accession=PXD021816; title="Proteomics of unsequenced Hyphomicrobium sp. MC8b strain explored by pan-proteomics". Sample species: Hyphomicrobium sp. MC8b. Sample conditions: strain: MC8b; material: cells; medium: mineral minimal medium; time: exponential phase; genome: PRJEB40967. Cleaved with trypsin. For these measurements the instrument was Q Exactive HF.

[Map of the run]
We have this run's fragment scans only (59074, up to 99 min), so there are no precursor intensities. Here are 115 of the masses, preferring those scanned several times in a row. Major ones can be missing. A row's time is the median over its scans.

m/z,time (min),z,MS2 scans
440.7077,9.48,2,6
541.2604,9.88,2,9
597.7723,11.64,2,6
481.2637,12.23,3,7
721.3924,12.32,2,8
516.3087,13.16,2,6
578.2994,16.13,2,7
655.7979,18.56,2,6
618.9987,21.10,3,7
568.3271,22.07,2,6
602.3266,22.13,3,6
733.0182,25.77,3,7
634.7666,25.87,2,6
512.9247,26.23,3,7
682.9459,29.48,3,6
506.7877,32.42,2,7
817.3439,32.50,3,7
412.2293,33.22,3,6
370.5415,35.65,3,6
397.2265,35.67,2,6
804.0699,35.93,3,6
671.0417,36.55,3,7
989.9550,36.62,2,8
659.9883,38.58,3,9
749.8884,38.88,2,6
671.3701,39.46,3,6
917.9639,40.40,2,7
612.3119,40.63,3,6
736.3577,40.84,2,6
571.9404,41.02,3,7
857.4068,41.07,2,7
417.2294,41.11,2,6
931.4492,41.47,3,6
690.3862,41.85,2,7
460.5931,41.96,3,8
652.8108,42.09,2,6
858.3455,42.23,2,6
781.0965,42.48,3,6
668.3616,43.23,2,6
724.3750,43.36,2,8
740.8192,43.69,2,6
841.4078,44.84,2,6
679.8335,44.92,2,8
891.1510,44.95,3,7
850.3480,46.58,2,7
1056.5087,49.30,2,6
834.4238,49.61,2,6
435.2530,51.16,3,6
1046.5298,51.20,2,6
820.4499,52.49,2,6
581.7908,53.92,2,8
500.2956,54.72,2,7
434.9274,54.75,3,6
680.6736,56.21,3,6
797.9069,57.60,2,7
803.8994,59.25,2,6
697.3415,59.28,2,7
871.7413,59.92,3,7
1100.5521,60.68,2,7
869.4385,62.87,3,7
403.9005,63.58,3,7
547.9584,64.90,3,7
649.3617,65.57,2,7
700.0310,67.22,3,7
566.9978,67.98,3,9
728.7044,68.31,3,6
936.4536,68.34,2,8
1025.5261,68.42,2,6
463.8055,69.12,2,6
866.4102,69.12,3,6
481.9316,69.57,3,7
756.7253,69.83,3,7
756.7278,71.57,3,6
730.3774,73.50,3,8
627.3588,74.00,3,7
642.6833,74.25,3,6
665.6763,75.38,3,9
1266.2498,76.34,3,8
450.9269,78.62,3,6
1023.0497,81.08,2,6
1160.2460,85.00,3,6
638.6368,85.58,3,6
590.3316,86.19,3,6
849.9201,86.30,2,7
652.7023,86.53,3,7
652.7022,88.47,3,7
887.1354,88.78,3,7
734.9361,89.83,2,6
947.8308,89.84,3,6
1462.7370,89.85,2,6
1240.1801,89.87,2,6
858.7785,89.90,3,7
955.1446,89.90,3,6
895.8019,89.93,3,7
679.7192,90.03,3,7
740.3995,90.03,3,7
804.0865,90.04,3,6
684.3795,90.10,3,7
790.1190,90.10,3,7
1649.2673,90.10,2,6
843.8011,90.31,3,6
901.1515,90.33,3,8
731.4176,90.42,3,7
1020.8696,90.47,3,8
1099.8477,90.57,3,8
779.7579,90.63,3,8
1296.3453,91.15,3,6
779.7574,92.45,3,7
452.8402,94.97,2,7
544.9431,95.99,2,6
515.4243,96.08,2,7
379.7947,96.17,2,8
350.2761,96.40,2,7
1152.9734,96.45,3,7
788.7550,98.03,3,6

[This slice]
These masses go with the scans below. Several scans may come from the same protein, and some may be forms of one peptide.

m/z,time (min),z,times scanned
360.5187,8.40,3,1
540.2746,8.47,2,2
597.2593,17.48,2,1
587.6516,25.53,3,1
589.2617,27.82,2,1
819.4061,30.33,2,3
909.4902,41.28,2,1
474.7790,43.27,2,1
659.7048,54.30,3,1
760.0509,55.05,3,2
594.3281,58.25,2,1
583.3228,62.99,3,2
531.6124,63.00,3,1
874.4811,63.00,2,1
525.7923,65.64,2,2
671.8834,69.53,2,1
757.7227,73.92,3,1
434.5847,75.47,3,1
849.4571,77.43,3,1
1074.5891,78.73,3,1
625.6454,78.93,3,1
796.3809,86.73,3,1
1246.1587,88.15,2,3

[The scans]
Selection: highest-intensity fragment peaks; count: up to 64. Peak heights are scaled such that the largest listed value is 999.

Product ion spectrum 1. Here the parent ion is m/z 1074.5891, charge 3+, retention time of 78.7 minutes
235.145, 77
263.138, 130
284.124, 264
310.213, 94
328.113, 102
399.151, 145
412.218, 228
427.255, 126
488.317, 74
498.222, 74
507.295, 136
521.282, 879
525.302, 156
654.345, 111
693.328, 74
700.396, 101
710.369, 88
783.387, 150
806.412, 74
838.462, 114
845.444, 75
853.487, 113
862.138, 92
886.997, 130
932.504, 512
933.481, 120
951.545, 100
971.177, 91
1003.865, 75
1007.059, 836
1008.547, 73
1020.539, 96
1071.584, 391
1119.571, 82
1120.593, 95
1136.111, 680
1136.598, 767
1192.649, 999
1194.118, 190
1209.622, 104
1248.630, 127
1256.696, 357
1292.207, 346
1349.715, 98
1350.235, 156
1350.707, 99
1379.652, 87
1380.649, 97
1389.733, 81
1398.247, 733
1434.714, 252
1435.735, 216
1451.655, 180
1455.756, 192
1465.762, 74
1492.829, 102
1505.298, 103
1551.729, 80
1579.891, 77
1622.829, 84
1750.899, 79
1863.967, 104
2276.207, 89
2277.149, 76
What each peak is: 521.282 is y4 | 693.328 is y6 +GD | 806.412 is y7 +I | 1020.539 is y9 +TI | 1434.714 is y13 | 845.444 is y15(2+) +VR | 1007.059 is y18(2+) +PLI | 1071.584 is y19(2+) +E | 1136.111 is y20(2+) +E | 1192.649 is y21(2+) +L | 1256.696 is y22(2+) +K | 1292.207 is y23(2+) +A | 1349.715 is y24(2+) +D | 1398.247 is y25(2+) +P | 1455.756 is y26(2+) +D | 1505.298 is y27(2+) +V | 1003.865 is y27(3+) | 427.255 is b4 | 710.369 is b7 +PDA | 838.462 is b8 +K | 951.545 is b9 +L | 1209.622 is b11 +EE | 1389.733 is y25-17(2+) | 284.124 is internal PDA | 328.113 is internal DPD | 399.151 is internal DPDA | 412.218 is internal PDAK | 525.302 is internal PDAKL | 654.345 is internal PDAKLE
Best match: LVVDPDAKLEEPLIVRPTSETIIGDAFQR [very high]
Protein: Proline--tRNA ligase (proS, A0A1I7NG91, Hyphomicrobium facile)

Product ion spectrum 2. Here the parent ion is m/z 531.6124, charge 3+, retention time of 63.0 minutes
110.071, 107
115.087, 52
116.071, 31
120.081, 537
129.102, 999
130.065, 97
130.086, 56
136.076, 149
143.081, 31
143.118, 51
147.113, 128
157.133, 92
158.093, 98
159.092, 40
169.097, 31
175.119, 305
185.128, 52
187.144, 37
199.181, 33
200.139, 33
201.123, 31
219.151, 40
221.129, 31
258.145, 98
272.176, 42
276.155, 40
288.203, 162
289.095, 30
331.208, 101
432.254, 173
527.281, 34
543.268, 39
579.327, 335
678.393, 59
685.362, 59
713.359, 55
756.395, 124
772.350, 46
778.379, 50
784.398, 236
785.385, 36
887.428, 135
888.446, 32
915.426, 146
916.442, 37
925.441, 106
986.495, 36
What each peak is: 175.119 is y1 +R | 331.208 is y3 +GV | 432.254 is y4 +T | 579.327 is y5 +F | 678.393 is y6 +V | 143.081 is b2 +AA | 713.359 is b7 | 784.398 is b8 +A | 915.426 is b9 +M | 158.093 is y1-17 | 115.087 is a2 | 685.362 is a7 | 756.395 is a8 | 157.133 is internal LA-28 | 185.128 is internal LA | 258.145 is internal TGV | 120.081 is imm F
Best match: AADERGLAMVFTGVR [very high]
Protein: Bifunctional purine biosynthesis protein PurH (purH, N0BII9, Hyphomicrobium denitrificans)

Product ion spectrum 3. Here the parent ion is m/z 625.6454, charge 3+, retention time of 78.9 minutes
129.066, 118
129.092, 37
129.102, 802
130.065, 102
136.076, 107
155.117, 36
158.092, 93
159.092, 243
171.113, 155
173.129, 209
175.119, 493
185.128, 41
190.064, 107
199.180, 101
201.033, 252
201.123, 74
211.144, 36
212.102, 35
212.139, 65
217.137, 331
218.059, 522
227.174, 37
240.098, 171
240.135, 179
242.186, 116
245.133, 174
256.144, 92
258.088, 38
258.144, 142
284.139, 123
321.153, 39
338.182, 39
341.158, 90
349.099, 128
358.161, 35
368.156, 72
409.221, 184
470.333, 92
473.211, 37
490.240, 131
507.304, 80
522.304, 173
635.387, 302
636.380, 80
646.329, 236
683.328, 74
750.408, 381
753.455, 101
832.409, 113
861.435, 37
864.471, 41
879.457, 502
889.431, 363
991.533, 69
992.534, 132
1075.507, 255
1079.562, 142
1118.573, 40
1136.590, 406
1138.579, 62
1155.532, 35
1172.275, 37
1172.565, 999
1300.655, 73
What each peak is: 175.119 is y1 +R | 490.240 is y3 +WE | 646.329 is y5 +GV | 832.409 is y6 +W | 889.431 is y7 +G | 1075.507 is y8 +W | 1172.565 is y9 +P | 1300.655 is y10 +K | 218.059 is b2 +GC[Carbamidomethyl] | 349.099 is b3 +M | 158.092 is y1-17 | 473.211 is y3-17 | 1155.532 is y9-17 | 190.064 is a2 | 341.158 is internal PWG | 683.328 is internal PWGWGV | 159.092 is imm W
Best match: GC[Carbamidomethyl]MIIKPWGWGVWER [very high]
Protein: Proline--tRNA ligase (proS, A0A1I7NG91, Hyphomicrobium facile)
Probably mixed in: IGSIEDLIAYR [z=2] - 171.113 is b2 | 258.144 is b3 | 338.182 is y2 | 409.221 is y3 | 522.304 is y4 | 635.387 is y5 | 879.457 is y7 | 992.534 is y8 | 1136.590 is y10

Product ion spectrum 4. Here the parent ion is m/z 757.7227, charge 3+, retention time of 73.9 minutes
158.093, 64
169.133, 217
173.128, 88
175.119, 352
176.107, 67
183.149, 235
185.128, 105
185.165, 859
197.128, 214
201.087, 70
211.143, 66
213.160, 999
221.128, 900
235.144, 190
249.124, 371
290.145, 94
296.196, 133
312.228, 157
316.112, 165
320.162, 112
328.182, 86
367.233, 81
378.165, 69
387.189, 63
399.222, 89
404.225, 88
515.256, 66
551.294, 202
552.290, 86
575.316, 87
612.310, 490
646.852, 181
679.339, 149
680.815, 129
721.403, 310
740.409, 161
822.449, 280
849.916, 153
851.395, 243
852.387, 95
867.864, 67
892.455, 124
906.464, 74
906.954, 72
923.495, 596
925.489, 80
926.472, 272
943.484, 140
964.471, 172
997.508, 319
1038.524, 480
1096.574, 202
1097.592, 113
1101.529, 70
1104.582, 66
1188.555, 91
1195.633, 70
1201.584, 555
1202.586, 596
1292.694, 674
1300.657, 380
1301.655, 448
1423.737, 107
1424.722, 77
What each peak is: 175.119 is y1 +R | 515.256 is y4 +PNE | 612.310 is y5 +P | 740.409 is y6 +K | 926.472 is y8 +GE | 997.508 is y9 +A | 1096.574 is y10 +V | 1195.633 is y11 +V | 1292.694 is y12 +P | 646.852 is y12(2+) | 1423.737 is y13 +M | 249.124 is b2 +TF | 320.162 is b3 +A | 158.093 is y1-17 | 221.128 is a2 | 296.196 is internal PVV | 316.112 is internal AED | 367.233 is internal PVVA | 399.222 is internal DVLA
Best match: TFAEDVLAMPVVAGEKPPNER with an M+1 precursor [very high]
Protein: Proline--tRNA ligase (proS, A0A1I7NG91, Hyphomicrobium facile)

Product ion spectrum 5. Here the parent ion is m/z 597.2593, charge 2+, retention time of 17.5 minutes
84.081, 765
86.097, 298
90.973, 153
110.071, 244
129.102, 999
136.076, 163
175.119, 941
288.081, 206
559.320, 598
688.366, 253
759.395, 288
What each peak is: 175.119 is y1 +R | 559.320 is y5 | 688.366 is y6 +E | 759.395 is y7 +A | 288.081 is b3 +DGD
Best match: DGDM[Oxidation]AETSPVR [very high]
Protein: Proline--tRNA ligase (proS, A0A1I7NG91, Hyphomicrobium facile)

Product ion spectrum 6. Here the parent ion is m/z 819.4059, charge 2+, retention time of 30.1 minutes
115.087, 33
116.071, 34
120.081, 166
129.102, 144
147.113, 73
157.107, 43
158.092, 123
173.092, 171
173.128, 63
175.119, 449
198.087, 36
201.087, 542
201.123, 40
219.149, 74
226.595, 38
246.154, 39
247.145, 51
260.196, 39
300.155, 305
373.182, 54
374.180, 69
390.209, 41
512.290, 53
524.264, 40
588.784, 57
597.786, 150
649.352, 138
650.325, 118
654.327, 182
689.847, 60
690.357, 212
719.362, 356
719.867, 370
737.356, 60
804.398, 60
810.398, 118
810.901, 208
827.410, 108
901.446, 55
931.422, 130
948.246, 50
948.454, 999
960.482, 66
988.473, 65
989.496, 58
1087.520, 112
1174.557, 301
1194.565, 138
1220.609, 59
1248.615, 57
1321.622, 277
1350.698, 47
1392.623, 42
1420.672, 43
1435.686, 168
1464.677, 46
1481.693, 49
What each peak is: -
Best match: none found

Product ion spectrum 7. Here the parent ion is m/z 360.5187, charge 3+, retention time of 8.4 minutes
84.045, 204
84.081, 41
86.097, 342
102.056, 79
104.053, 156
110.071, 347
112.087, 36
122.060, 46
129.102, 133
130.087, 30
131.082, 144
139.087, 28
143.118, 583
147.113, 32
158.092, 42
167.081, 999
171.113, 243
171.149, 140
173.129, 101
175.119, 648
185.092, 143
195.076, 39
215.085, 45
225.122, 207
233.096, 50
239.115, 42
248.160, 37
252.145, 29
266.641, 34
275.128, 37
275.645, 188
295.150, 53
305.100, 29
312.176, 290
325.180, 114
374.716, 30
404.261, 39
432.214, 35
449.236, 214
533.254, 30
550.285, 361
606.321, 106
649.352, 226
What each peak is: 175.119 is y1 +R | 312.176 is y2 +H | 449.236 is y3 +H | 225.122 is y3(2+) | 550.285 is y4 +T | 275.645 is y4(2+) | 649.352 is y5 +V | 325.180 is y5(2+) | 374.716 is y6(2+) +V | 158.092 is y1-17 | 295.150 is y2-17 | 432.214 is y3-17 | 533.254 is y4-17 | 266.641 is y4-18(2+) | 102.056 is a1 | 233.096 is a2 | 143.118 is internal AV-28 | 171.113 is internal AV | 239.115 is internal TH | 84.045 is imm E-18 | 104.053 is imm M | 110.071 is imm H | 112.087 is imm R-17
Best match: EMAVVTHHR [very high]
Protein: Proline--tRNA ligase (proS, A0A1I7NG91, Hyphomicrobium facile)

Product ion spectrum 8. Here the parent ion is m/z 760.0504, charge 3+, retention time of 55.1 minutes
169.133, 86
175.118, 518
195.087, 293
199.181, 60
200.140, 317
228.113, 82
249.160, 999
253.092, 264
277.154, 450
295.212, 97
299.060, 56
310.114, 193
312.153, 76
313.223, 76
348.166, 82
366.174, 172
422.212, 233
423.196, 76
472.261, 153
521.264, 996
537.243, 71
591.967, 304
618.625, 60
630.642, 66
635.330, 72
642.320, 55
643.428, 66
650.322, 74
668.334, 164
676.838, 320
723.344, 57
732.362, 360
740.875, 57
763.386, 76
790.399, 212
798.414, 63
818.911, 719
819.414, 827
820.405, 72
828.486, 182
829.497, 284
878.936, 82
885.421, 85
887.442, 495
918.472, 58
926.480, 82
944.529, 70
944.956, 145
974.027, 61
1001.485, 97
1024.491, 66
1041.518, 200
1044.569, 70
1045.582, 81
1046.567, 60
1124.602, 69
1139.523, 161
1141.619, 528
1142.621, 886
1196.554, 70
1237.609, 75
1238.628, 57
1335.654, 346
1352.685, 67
What each peak is: 175.118 is y1 +R | 1041.518 is y8 | 521.264 is y8(2+) | 1352.685 is y11 +PVD | 676.838 is y11(2+) | 740.875 is y12(2+) +Q | 790.399 is y13(2+) +V | 818.911 is y14(2+) +G | 887.442 is y15(2+) +H | 944.956 is y16(2+) +D | 1001.485 is y17(2+) +L | 277.154 is b2 +YL | 642.320 is b5 +LDH | 798.414 is b7 +GV | 926.480 is b8 +Q | 1237.609 is b11 +PVD | 472.261 is y4-17 | 635.330 is y5-17 | 763.386 is y6-17 | 1024.491 is y8-17 | 1139.523 is y9-17 | 1335.654 is y11-17 | 668.334 is y11-17(2+) | 732.362 is y12-17(2+) | 878.936 is y15-17(2+) | 249.160 is a2 | 195.087 is internal HG | 253.092 is internal DH | 310.114 is internal DHG | 312.153 is internal PVD | 366.174 is internal LDH | 422.212 is internal HGVQ | 423.196 is internal LDHG | 819.414 is y14(2+) isotope
Best match: YLLDHGVQPVDFNQYGTRR [very high]

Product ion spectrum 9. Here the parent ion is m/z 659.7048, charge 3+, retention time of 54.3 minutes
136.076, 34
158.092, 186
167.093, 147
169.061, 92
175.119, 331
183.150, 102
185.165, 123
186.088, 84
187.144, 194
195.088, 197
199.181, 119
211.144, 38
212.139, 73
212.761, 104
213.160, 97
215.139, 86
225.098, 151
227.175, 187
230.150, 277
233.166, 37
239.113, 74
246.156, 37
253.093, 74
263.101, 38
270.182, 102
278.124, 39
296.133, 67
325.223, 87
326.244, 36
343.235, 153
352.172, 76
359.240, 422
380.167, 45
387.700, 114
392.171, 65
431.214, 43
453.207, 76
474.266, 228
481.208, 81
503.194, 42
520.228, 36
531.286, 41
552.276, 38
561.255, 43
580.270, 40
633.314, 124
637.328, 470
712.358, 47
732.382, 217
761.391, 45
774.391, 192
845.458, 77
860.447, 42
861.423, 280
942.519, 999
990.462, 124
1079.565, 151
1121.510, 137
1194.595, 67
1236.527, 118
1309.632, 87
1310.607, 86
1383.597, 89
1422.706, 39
What each peak is: 175.119 is y1 +R | 392.171 is y3 +GC[Carbamidomethyl] | 520.228 is y4 +Q | 633.314 is y5 +L | 732.382 is y6 +V | 845.458 is y7 +I | 942.519 is y8 +P | 1079.565 is y9 +H | 1194.595 is y10 +D | 1309.632 is y11 +D | 1422.706 is y12 +I | 761.391 is y13(2+) +V | 230.150 is b2 +TK | 343.235 is b3 +I | 158.092 is y1-17 | 503.194 is y4-17 | 212.139 is b2-18 | 325.223 is b3-18 | 326.244 is internal ILV
Best match: TKILVIDDHPIVLQGC[Carbamidomethyl]R [very high]
Protein: DNA-binding response regulator, NarL/FixJ family, contains REC and HTH domains (SAMN04488557_2190, A0A1I7NHB8, Hyphomicrobium facile)

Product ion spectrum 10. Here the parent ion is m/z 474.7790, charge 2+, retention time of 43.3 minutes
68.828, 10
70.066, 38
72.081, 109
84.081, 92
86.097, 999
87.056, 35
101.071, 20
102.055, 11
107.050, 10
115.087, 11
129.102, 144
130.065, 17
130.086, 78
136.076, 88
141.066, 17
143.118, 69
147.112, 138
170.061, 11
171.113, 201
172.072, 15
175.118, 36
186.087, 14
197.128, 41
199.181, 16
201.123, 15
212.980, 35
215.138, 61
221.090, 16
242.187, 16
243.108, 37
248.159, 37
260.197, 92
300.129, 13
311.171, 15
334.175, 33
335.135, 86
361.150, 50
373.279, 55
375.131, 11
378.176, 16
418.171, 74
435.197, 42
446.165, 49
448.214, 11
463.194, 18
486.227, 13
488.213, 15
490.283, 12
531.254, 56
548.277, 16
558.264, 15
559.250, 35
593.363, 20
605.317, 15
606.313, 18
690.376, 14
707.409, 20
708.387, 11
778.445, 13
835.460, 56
What each peak is: 147.112 is y1 +K | 260.197 is y2 +L | 373.279 is y3 +I | 593.363 is y5 +GY | 707.409 is y6 +N | 778.445 is y7 +A | 835.460 is y8 +G | 171.113 is b2 +LG | 129.102 is y1-18 | 130.086 is y1-17 | 242.187 is y2-18 | 690.376 is y6-17 | 558.264 is b6-18 | 559.250 is b6-17 | 143.118 is a2 | 172.072 is internal NG | 186.087 is internal AN | 221.090 is internal GY | 243.108 is internal GAN | 300.129 is internal GANG | 334.175 is internal GYI | 335.135 is internal NGY | 448.214 is internal NGYI | 84.081 is imm K-17 | 86.097 is imm L/I | 87.056 is imm N | 136.076 is imm Y
Best match: LGANGYILK [very high]
Protein: DNA-binding response regulator, NarL/FixJ family, contains REC and HTH domains (SAMN04488557_2190, A0A1I7NHB8, Hyphomicrobium facile)

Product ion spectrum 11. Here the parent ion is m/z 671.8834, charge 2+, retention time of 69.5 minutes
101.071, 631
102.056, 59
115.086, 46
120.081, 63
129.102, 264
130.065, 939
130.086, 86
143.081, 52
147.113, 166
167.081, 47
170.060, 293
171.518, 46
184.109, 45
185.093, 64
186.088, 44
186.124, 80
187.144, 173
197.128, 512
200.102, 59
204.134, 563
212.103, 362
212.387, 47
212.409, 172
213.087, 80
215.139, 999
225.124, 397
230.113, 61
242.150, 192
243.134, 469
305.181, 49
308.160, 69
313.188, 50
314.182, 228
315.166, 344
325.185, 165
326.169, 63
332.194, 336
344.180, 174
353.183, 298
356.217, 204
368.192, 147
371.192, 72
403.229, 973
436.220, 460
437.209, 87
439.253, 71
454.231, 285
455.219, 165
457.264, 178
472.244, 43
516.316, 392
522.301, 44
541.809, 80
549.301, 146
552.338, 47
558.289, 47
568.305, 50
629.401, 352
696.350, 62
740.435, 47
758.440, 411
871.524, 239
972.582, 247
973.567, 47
What each peak is: 147.113 is y1 +K | 204.134 is y2 +G | 332.194 is y3 +Q | 403.229 is y4 +A | 516.316 is y5 +I | 629.401 is y6 +L | 758.440 is y7 +E | 871.524 is y8 +L | 972.582 is y9 +T | 243.134 is b2 +EL | 371.192 is b3 +Q | 472.244 is b4 +T | 129.102 is y1-18 | 130.086 is y1-17 | 186.124 is y2-18 | 314.182 is y3-18 | 315.166 is y3-17 | 740.435 is y7-18 | 541.809 is y10-18(2+) | 225.124 is b2-18 | 353.183 is b3-18 | 454.231 is b4-18 | 455.219 is b4-17 | 696.350 is b6-18 | 102.056 is a1 | 215.139 is a2 | 186.088 is internal QG | 200.102 is internal AQ | 212.103 is internal QT-18 | 230.113 is internal QT | 242.150 is internal LQ | 313.188 is internal IAQ | 326.169 is internal TLE-18 | 344.180 is internal TLE | 356.217 is internal LEL | 457.264 is internal TLEL | 101.071 is imm Q
Best match: ELQTLELIAQGK [very high]
Protein: DNA-binding response regulator, NarL/FixJ family, contains REC and HTH domains (SAMN04488557_2190, A0A1I7NHB8, Hyphomicrobium facile)

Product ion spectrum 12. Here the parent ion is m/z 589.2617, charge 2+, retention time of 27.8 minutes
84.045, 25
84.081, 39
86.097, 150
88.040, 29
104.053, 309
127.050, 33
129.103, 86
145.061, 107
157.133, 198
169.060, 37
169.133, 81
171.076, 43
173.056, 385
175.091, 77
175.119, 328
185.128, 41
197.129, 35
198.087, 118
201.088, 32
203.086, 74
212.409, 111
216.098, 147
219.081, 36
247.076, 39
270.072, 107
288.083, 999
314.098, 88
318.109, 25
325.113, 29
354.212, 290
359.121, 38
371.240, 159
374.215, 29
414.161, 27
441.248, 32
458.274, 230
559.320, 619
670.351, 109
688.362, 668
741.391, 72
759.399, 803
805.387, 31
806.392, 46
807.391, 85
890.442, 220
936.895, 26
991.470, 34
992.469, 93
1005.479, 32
Compared with scan 5, this peptide measures about 16.00 Da lighter. Shared peaks include that scan's b3, y1, y5, y6 and y7.
What each peak is: 175.119 is y1 +R | 371.240 is y3 +PV | 458.274 is y4 +S | 559.320 is y5 +T | 688.362 is y6 +E | 759.399 is y7 +A | 890.442 is y8 +M | 173.056 is b2 +DG | 288.083 is b3 +D | 354.212 is y3-17 | 441.248 is y4-17 | 670.351 is y6-18 | 741.391 is y7-18 | 270.072 is b3-18 | 88.040 is a1 | 145.061 is a2 | 169.133 is internal PV-28 | 175.091 is internal MA-28 | 197.129 is internal PV | 201.088 is internal AE | 203.086 is internal MA | 219.081 is internal DM-28 | 247.076 is internal DM | 318.109 is internal DMA | 84.045 is imm E-18 | 104.053 is imm M
Best match: DGDMAETSPVR [very high]
Protein: Proline--tRNA ligase (proS, A0A1I7NG91, Hyphomicrobium facile)

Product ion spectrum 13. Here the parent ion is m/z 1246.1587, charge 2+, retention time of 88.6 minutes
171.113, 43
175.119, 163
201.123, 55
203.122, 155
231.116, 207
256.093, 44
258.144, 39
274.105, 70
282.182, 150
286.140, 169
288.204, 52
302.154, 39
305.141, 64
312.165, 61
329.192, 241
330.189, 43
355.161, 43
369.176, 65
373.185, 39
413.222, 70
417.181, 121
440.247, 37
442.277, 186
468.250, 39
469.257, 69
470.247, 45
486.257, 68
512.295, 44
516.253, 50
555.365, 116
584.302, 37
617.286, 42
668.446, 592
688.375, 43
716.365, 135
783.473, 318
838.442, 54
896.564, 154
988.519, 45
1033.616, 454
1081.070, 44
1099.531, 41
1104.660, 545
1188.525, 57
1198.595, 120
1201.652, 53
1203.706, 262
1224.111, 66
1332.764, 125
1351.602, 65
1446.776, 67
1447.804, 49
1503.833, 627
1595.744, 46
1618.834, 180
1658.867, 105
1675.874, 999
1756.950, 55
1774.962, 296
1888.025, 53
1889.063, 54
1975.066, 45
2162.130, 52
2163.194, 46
What each peak is: -
Best match: no peptide assigned
Some peaks fit a peptide that may have been co-isolated: VMVGESLVGDGNEVAHIDLIIGPR [z=2] - 175.119 is y1 | 231.116 is b2 | 329.192 is y3 | 442.277 is y4 | 516.253 is b5 | 555.365 is y5 | 668.446 is y6 | 716.365 is b7 | 783.473 is y7 | 1033.616 is y9 | 1104.660 is y10 | 1332.764 is y12 | 1503.833 is y14 | 1675.874 is y16 | 1888.025 is y18 | 1975.066 is y19

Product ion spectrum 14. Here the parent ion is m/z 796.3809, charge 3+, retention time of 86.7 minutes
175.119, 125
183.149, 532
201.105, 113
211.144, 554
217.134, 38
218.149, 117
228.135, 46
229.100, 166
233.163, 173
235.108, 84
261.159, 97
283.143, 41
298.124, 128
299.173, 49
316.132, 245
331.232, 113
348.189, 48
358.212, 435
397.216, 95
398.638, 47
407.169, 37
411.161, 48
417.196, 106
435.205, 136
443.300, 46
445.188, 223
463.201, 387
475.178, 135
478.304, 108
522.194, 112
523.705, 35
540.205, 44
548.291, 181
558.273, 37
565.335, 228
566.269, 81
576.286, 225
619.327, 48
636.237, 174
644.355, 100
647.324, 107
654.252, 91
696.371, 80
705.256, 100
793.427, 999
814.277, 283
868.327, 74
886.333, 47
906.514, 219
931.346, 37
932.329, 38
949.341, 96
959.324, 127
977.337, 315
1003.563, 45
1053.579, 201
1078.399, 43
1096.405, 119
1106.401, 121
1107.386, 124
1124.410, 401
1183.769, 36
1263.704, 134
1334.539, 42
What each peak is: -
Best match: no confident match

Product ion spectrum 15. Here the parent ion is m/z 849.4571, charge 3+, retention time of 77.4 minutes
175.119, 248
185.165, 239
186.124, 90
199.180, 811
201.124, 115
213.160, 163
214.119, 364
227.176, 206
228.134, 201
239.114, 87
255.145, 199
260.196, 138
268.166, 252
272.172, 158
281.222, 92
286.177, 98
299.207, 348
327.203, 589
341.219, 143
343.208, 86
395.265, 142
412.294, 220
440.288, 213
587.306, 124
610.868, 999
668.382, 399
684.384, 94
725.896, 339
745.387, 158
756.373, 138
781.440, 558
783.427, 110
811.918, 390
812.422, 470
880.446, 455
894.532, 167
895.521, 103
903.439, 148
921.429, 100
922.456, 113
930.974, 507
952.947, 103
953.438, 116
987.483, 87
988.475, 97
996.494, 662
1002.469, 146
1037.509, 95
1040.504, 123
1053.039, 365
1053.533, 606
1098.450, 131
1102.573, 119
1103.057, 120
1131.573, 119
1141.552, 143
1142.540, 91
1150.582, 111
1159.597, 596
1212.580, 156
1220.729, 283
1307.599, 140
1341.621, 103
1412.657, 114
What each peak is: 175.119 is y1 +R | 272.172 is y2 +P | 343.208 is y3 +A | 684.384 is y6 +PMI | 781.440 is y7 +P | 894.532 is y8 +L | 1220.729 is y11 +GLR | 610.868 is y11(2+) | 668.382 is y12(2+) +D | 725.896 is y13(2+) +D | 811.918 is y15(2+) +GD | 880.446 is y16(2+) +H | 996.494 is y18(2+) +MT | 1053.039 is y19(2+) +I | 1102.573 is y20(2+) +V | 1159.597 is y22(2+) +GG | 227.176 is b2 +LI | 341.219 is b4 +GG | 440.288 is b5 +V | 930.974 is b18(2+) | 255.145 is y2-17 | 987.483 is y18-18(2+) | 1150.582 is y22-18(2+) | 199.180 is a2 | 412.294 is a5 | 185.165 is internal VI-28 | 213.160 is internal VI | 214.119 is internal GGV | 228.134 is internal IGG | 239.114 is internal TH | 327.203 is internal IGGV | 812.422 is y15(2+) isotope | 1053.533 is y19(2+) isotope
Best match: LIGGVIMTHGDDDGLRLPPMIAPR with an M+2 precursor [very high]
Protein: Proline--tRNA ligase (proS, A0A1I7NG91, Hyphomicrobium facile)

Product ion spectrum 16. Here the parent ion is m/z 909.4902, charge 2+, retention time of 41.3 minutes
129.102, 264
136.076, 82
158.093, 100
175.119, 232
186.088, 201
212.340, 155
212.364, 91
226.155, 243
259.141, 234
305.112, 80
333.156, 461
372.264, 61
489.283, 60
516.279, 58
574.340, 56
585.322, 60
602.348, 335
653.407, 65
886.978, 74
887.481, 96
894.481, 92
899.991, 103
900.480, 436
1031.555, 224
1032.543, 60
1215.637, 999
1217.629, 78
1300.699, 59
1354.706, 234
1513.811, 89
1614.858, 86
What each peak is: -
Best match: no reliable match

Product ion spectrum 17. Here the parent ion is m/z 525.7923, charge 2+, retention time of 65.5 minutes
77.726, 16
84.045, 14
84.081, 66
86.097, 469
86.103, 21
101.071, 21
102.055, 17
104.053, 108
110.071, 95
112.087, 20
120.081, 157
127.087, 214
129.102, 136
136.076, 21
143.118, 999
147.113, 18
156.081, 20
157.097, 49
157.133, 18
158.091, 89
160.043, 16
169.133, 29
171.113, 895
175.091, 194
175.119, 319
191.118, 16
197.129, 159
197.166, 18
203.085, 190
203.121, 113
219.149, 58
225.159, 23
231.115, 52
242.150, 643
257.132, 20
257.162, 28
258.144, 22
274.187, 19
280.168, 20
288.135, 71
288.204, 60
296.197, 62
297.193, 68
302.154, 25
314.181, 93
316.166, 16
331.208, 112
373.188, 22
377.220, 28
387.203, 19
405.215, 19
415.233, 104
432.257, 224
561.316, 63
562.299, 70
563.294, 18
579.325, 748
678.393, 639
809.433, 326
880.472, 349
Compared with scan 2, this peptide measures about 542.25 Da lighter. The peaks in common include scan 2's y1, y3, y4, y5 and y6. Shifted by that mass: that scan's b7 to 171.113 (b2 here), b8 to 242.150 (b3 here), b9 to 373.188 (b4 here).
What each peak is: 175.119 is y1 +R | 274.187 is y2 +V | 331.208 is y3 +G | 432.257 is y4 +T | 579.325 is y5 +F | 678.393 is y6 +V | 809.433 is y7 +M | 405.215 is y7(2+) | 880.472 is y8 +A | 171.113 is b2 +GL | 242.150 is b3 +A | 373.188 is b4 +M | 158.091 is y1-17 | 257.162 is y2-17 | 314.181 is y3-17 | 415.233 is y4-17 | 561.316 is y5-18 | 562.299 is y5-17 | 143.118 is a2 | 129.102 is internal GV-28 | 157.097 is internal GV | 175.091 is internal AM-28 | 203.085 is internal AM | 203.121 is internal MV-28 | 231.115 is internal MV | 258.144 is internal TGV | 302.154 is internal AMV | 316.166 is internal LAM | 86.097 is imm L/I | 104.053 is imm M | 112.087 is imm R-17 | 120.081 is imm F
Best match: GLAMVFTGVR [very high]
Protein: Bifunctional purine biosynthesis protein PurH (purH, N0BII9, Hyphomicrobium denitrificans)

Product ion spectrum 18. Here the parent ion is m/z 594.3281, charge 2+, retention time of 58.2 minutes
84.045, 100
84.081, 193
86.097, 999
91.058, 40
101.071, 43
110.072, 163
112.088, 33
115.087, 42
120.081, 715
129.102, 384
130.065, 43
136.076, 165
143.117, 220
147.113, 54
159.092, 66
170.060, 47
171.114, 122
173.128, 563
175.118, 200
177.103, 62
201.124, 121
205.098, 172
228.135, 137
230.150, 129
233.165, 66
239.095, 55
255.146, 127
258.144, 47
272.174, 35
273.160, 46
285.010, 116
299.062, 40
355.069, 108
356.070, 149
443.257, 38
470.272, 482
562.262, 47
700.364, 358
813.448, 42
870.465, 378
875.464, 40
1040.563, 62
What each peak is: 175.118 is y1 +R | 272.174 is y2 +P | 470.272 is y4 +PT | 700.364 is y6 +TE | 813.448 is y7 +L | 870.465 is y8 +G | 1040.563 is y10 +GL | 205.098 is b2 +FG | 255.146 is y2-17 | 177.103 is a2 | 143.117 is internal GL-28 | 171.114 is internal GL | 228.135 is internal GLG | 84.045 is imm E-18 | 86.097 is imm L/I | 112.088 is imm R-17 | 120.081 is imm F
Best match: FGLGLTEPTPR [high]
Protein: Chemotaxis protein CheW (HYPDE_38513, N0BAU6, Hyphomicrobium denitrificans)

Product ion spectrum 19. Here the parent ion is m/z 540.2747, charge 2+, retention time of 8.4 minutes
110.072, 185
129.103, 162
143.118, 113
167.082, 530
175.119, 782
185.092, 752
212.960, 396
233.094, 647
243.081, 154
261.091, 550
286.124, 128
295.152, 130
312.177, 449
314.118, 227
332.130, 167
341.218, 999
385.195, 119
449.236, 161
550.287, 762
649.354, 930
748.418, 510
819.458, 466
Same neutral mass as scan 7, in a different charge state and at about the same time. Recurring here: that scan's y1, y2, y3, y4 and y5.
What each peak is: 175.119 is y1 +R | 312.177 is y2 +H | 449.236 is y3 +H | 550.287 is y4 +T | 649.354 is y5 +V | 748.418 is y6 +V | 819.458 is y7 +A | 261.091 is b2 +EM | 332.130 is b3 +A | 295.152 is y2-17 | 243.081 is b2-18 | 314.118 is b3-18 | 233.094 is a2 | 110.072 is imm H
Best match: EMAVVTHHR [very high]
Protein: Proline--tRNA ligase (proS, A0A1I7NG91, Hyphomicrobium facile)

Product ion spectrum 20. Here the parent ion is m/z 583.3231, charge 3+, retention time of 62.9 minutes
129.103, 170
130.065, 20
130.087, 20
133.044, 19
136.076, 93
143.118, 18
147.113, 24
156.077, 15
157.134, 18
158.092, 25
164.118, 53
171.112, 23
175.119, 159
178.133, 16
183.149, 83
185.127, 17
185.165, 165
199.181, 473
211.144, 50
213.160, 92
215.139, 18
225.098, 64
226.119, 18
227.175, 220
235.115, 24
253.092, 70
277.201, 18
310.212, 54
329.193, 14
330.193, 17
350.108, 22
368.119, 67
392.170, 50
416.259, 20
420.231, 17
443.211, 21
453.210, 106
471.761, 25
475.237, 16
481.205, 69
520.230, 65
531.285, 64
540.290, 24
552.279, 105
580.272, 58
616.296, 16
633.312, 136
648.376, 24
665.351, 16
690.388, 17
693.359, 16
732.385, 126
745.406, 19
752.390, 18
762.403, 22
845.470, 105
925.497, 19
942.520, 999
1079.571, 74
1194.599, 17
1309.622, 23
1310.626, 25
Against scan 9, the neutral mass is about 229.15 Da lighter. Shared peaks include that scan's y4, y5, y6, y7, y8, y9, y10 and y11.
What each peak is: 175.119 is y1 +R | 392.170 is y3 +GC[Carbamidomethyl] | 520.230 is y4 +Q | 633.312 is y5 +L | 732.385 is y6 +V | 845.470 is y7 +I | 942.520 is y8 +P | 471.761 is y8(2+) | 1079.571 is y9 +H | 540.290 is y9(2+) | 1194.599 is y10 +D | 1309.622 is y11 +D | 227.175 is b2 +IL | 158.092 is y1-17 | 616.296 is y5-17 | 925.497 is y8-17 | 752.390 is y13-18(2+) | 199.181 is a2 | 183.149 is internal PI-28 | 185.165 is internal LV-28 | 211.144 is internal PI | 213.160 is internal LV | 225.098 is internal DH-28 | 253.092 is internal DH | 310.212 is internal PIV | 368.119 is internal DDH | 443.211 is internal VIDD | 481.205 is internal IDDH | 133.044 is imm C(cam) | 1310.626 is y11 isotope
Best match: ILVIDDHPIVLQGC[Carbamidomethyl]R [very high]
Protein: DNA-binding response regulator, NarL/FixJ family, contains REC and HTH domains (SAMN04488557_2190, A0A1I7NHB8, Hyphomicrobium facile)

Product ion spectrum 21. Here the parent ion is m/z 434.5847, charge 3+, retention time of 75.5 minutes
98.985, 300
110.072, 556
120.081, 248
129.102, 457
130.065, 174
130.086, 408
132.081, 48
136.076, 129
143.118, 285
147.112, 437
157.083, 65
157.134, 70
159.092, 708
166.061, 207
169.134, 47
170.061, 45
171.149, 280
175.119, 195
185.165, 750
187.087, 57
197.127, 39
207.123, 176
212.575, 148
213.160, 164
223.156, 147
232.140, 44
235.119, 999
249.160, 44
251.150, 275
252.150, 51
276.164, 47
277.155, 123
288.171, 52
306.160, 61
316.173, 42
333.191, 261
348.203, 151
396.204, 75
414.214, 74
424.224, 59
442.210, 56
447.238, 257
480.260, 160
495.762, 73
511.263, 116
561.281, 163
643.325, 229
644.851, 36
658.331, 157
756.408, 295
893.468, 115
What each peak is: 147.112 is y1 +K | 333.191 is y2 +W | 480.260 is y3 +F | 643.325 is y4 +Y | 756.408 is y5 +L | 893.468 is y6 +H | 447.238 is y6(2+) | 495.762 is y7(2+) +P | 213.160 is b2 +LV | 129.102 is y1-18 | 130.086 is y1-17 | 185.165 is a2 | 169.134 is internal VP-28 | 197.127 is internal VP | 207.123 is internal PH-28 | 223.156 is internal HL-28 | 235.119 is internal PH | 249.160 is internal LY-28 | 251.150 is internal HL | 277.155 is internal LY | 348.203 is internal PHL | 414.214 is internal HLY | 424.224 is internal LYF | 511.263 is internal PHLY | 561.281 is internal HLYF | 658.331 is internal PHLYF | 110.072 is imm H | 120.081 is imm F | 136.076 is imm Y | 159.092 is imm W
Best match: LVVPHLYFWK [very high]
Protein: Oxidoreductase molybdopterin binding domain-containing protein (SAMN04488557_2712, A0A1I7NQ78, Hyphomicrobium facile)

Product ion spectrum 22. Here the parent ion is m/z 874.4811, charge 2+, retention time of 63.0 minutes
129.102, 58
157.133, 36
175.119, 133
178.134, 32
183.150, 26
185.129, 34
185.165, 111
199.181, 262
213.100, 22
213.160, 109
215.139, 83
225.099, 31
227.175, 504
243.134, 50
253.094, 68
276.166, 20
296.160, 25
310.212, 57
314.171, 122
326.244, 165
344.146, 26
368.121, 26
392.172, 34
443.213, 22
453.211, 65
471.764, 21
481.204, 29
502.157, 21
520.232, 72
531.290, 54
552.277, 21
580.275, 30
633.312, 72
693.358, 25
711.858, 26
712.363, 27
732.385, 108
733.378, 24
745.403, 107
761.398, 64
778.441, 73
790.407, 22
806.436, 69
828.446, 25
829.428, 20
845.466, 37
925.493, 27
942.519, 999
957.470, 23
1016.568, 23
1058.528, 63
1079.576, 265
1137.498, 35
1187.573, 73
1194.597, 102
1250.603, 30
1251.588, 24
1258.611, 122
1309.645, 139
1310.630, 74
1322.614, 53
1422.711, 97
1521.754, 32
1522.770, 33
Same neutral mass as scan 20, at another charge and at about the same time. Recurring here: that scan's y5, y6, y7, y8, y8(2+), y9, y10 and y11.
What each peak is: 175.119 is y1 +R | 392.172 is y3 +GC[Carbamidomethyl] | 520.232 is y4 +Q | 633.312 is y5 +L | 732.385 is y6 +V | 845.466 is y7 +I | 942.519 is y8 +P | 471.764 is y8(2+) | 1079.576 is y9 +H | 1194.597 is y10 +D | 1309.645 is y11 +D | 1422.711 is y12 +I | 711.858 is y12(2+) | 761.398 is y13(2+) +V | 227.175 is b2 +IL | 326.244 is b3 +V | 806.436 is b7 | 1016.568 is b9 +PI | 828.446 is y7-17 | 925.493 is y8-17 | 199.181 is a2 | 778.441 is a7 | 185.165 is internal LV-28 | 213.160 is internal LV | 225.099 is internal DH-28 | 253.094 is internal DH | 310.212 is internal PIV | 344.146 is internal IDD | 368.121 is internal DDH | 443.213 is internal VIDD | 481.204 is internal IDDH | 712.363 is y12(2+) isotope
Best match: ILVIDDHPIVLQGC[Carbamidomethyl]R [very high]
Protein: DNA-binding response regulator, NarL/FixJ family, contains REC and HTH domains (SAMN04488557_2190, A0A1I7NHB8, Hyphomicrobium facile)

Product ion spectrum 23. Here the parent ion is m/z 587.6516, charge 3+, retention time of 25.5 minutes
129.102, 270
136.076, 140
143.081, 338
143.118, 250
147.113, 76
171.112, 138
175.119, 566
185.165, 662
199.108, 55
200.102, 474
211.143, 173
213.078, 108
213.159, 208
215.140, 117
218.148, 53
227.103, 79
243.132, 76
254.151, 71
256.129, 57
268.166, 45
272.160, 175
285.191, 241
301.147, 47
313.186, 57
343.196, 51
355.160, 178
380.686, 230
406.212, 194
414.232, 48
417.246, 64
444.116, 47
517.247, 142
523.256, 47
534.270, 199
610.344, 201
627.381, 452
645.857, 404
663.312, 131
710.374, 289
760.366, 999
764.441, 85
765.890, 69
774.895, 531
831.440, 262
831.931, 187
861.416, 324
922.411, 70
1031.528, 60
What each peak is: -
Best match: no confident match

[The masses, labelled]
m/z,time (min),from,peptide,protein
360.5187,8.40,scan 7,EMAVVTHHR,proS
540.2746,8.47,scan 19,EMAVVTHHR,proS
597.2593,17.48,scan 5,DGDM[Oxidation]AETSPVR,proS
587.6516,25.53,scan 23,unknown,-
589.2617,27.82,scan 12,DGDMAETSPVR,proS
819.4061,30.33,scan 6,unknown,-
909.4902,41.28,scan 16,unknown,-
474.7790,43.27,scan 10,LGANGYILK,"DNA-binding response regulator, NarL/FixJ family, contains REC and HTH domains (A0A1I7NHB8)"
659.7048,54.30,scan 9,TKILVIDDHPIVLQGC[Carbamidomethyl]R,"DNA-binding response regulator, NarL/FixJ family, contains REC and HTH domains (A0A1I7NHB8)"
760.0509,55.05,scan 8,YLLDHGVQPVDFNQYGTRR,-
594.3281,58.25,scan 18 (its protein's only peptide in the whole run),FGLGLTEPTPR,Chemotaxis protein CheW (N0BAU6) (rests on one peptide)
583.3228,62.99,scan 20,ILVIDDHPIVLQGC[Carbamidomethyl]R,"DNA-binding response regulator, NarL/FixJ family, contains REC and HTH domains (A0A1I7NHB8)"
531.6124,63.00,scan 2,AADERGLAMVFTGVR,purH
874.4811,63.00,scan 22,ILVIDDHPIVLQGC[Carbamidomethyl]R,"DNA-binding response regulator, NarL/FixJ family, contains REC and HTH domains (A0A1I7NHB8)"
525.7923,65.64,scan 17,GLAMVFTGVR,purH
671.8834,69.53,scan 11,ELQTLELIAQGK,"DNA-binding response regulator, NarL/FixJ family, contains REC and HTH domains (A0A1I7NHB8)"
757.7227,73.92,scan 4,TFAEDVLAMPVVAGEKPPNER with an M+1 precursor,proS
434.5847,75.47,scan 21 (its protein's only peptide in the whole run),LVVPHLYFWK,Oxidoreductase molybdopterin binding domain-containing protein (A0A1I7NQ78) (rests on one peptide)
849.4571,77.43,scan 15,LIGGVIMTHGDDDGLRLPPMIAPR with an M+2 precursor,proS
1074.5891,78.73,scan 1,LVVDPDAKLEEPLIVRPTSETIIGDAFQR,proS
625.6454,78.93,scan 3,GC[Carbamidomethyl]MIIKPWGWGVWER,proS
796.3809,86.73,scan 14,unknown,-
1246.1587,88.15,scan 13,unknown,-

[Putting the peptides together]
- Scans 1, 3, 4, 5, 7, 12, 15 and 19: 6 peptides of Proline--tRNA ligase (proS, A0A1I7NG91, Hyphomicrobium facile). These scans cover residues 24-49, 90-98, 106-134, 196-216 and 277-300 of its 511 residues.
- Scans 2 and 17: 2 peptides of Bifunctional purine biosynthesis protein PurH (purH, N0BII9, Hyphomicrobium denitrificans). These scans cover residues 509-523 of its 527 residues.
- Scans 9, 10, 11, 20 and 22: 4 peptides of DNA-binding response regulator, NarL/FixJ family, contains REC and HTH domains (SAMN04488557_2190, A0A1I7NHB8, Hyphomicrobium facile). These scans cover residues 2-18, 97-105 and 153-164 of its 229 residues.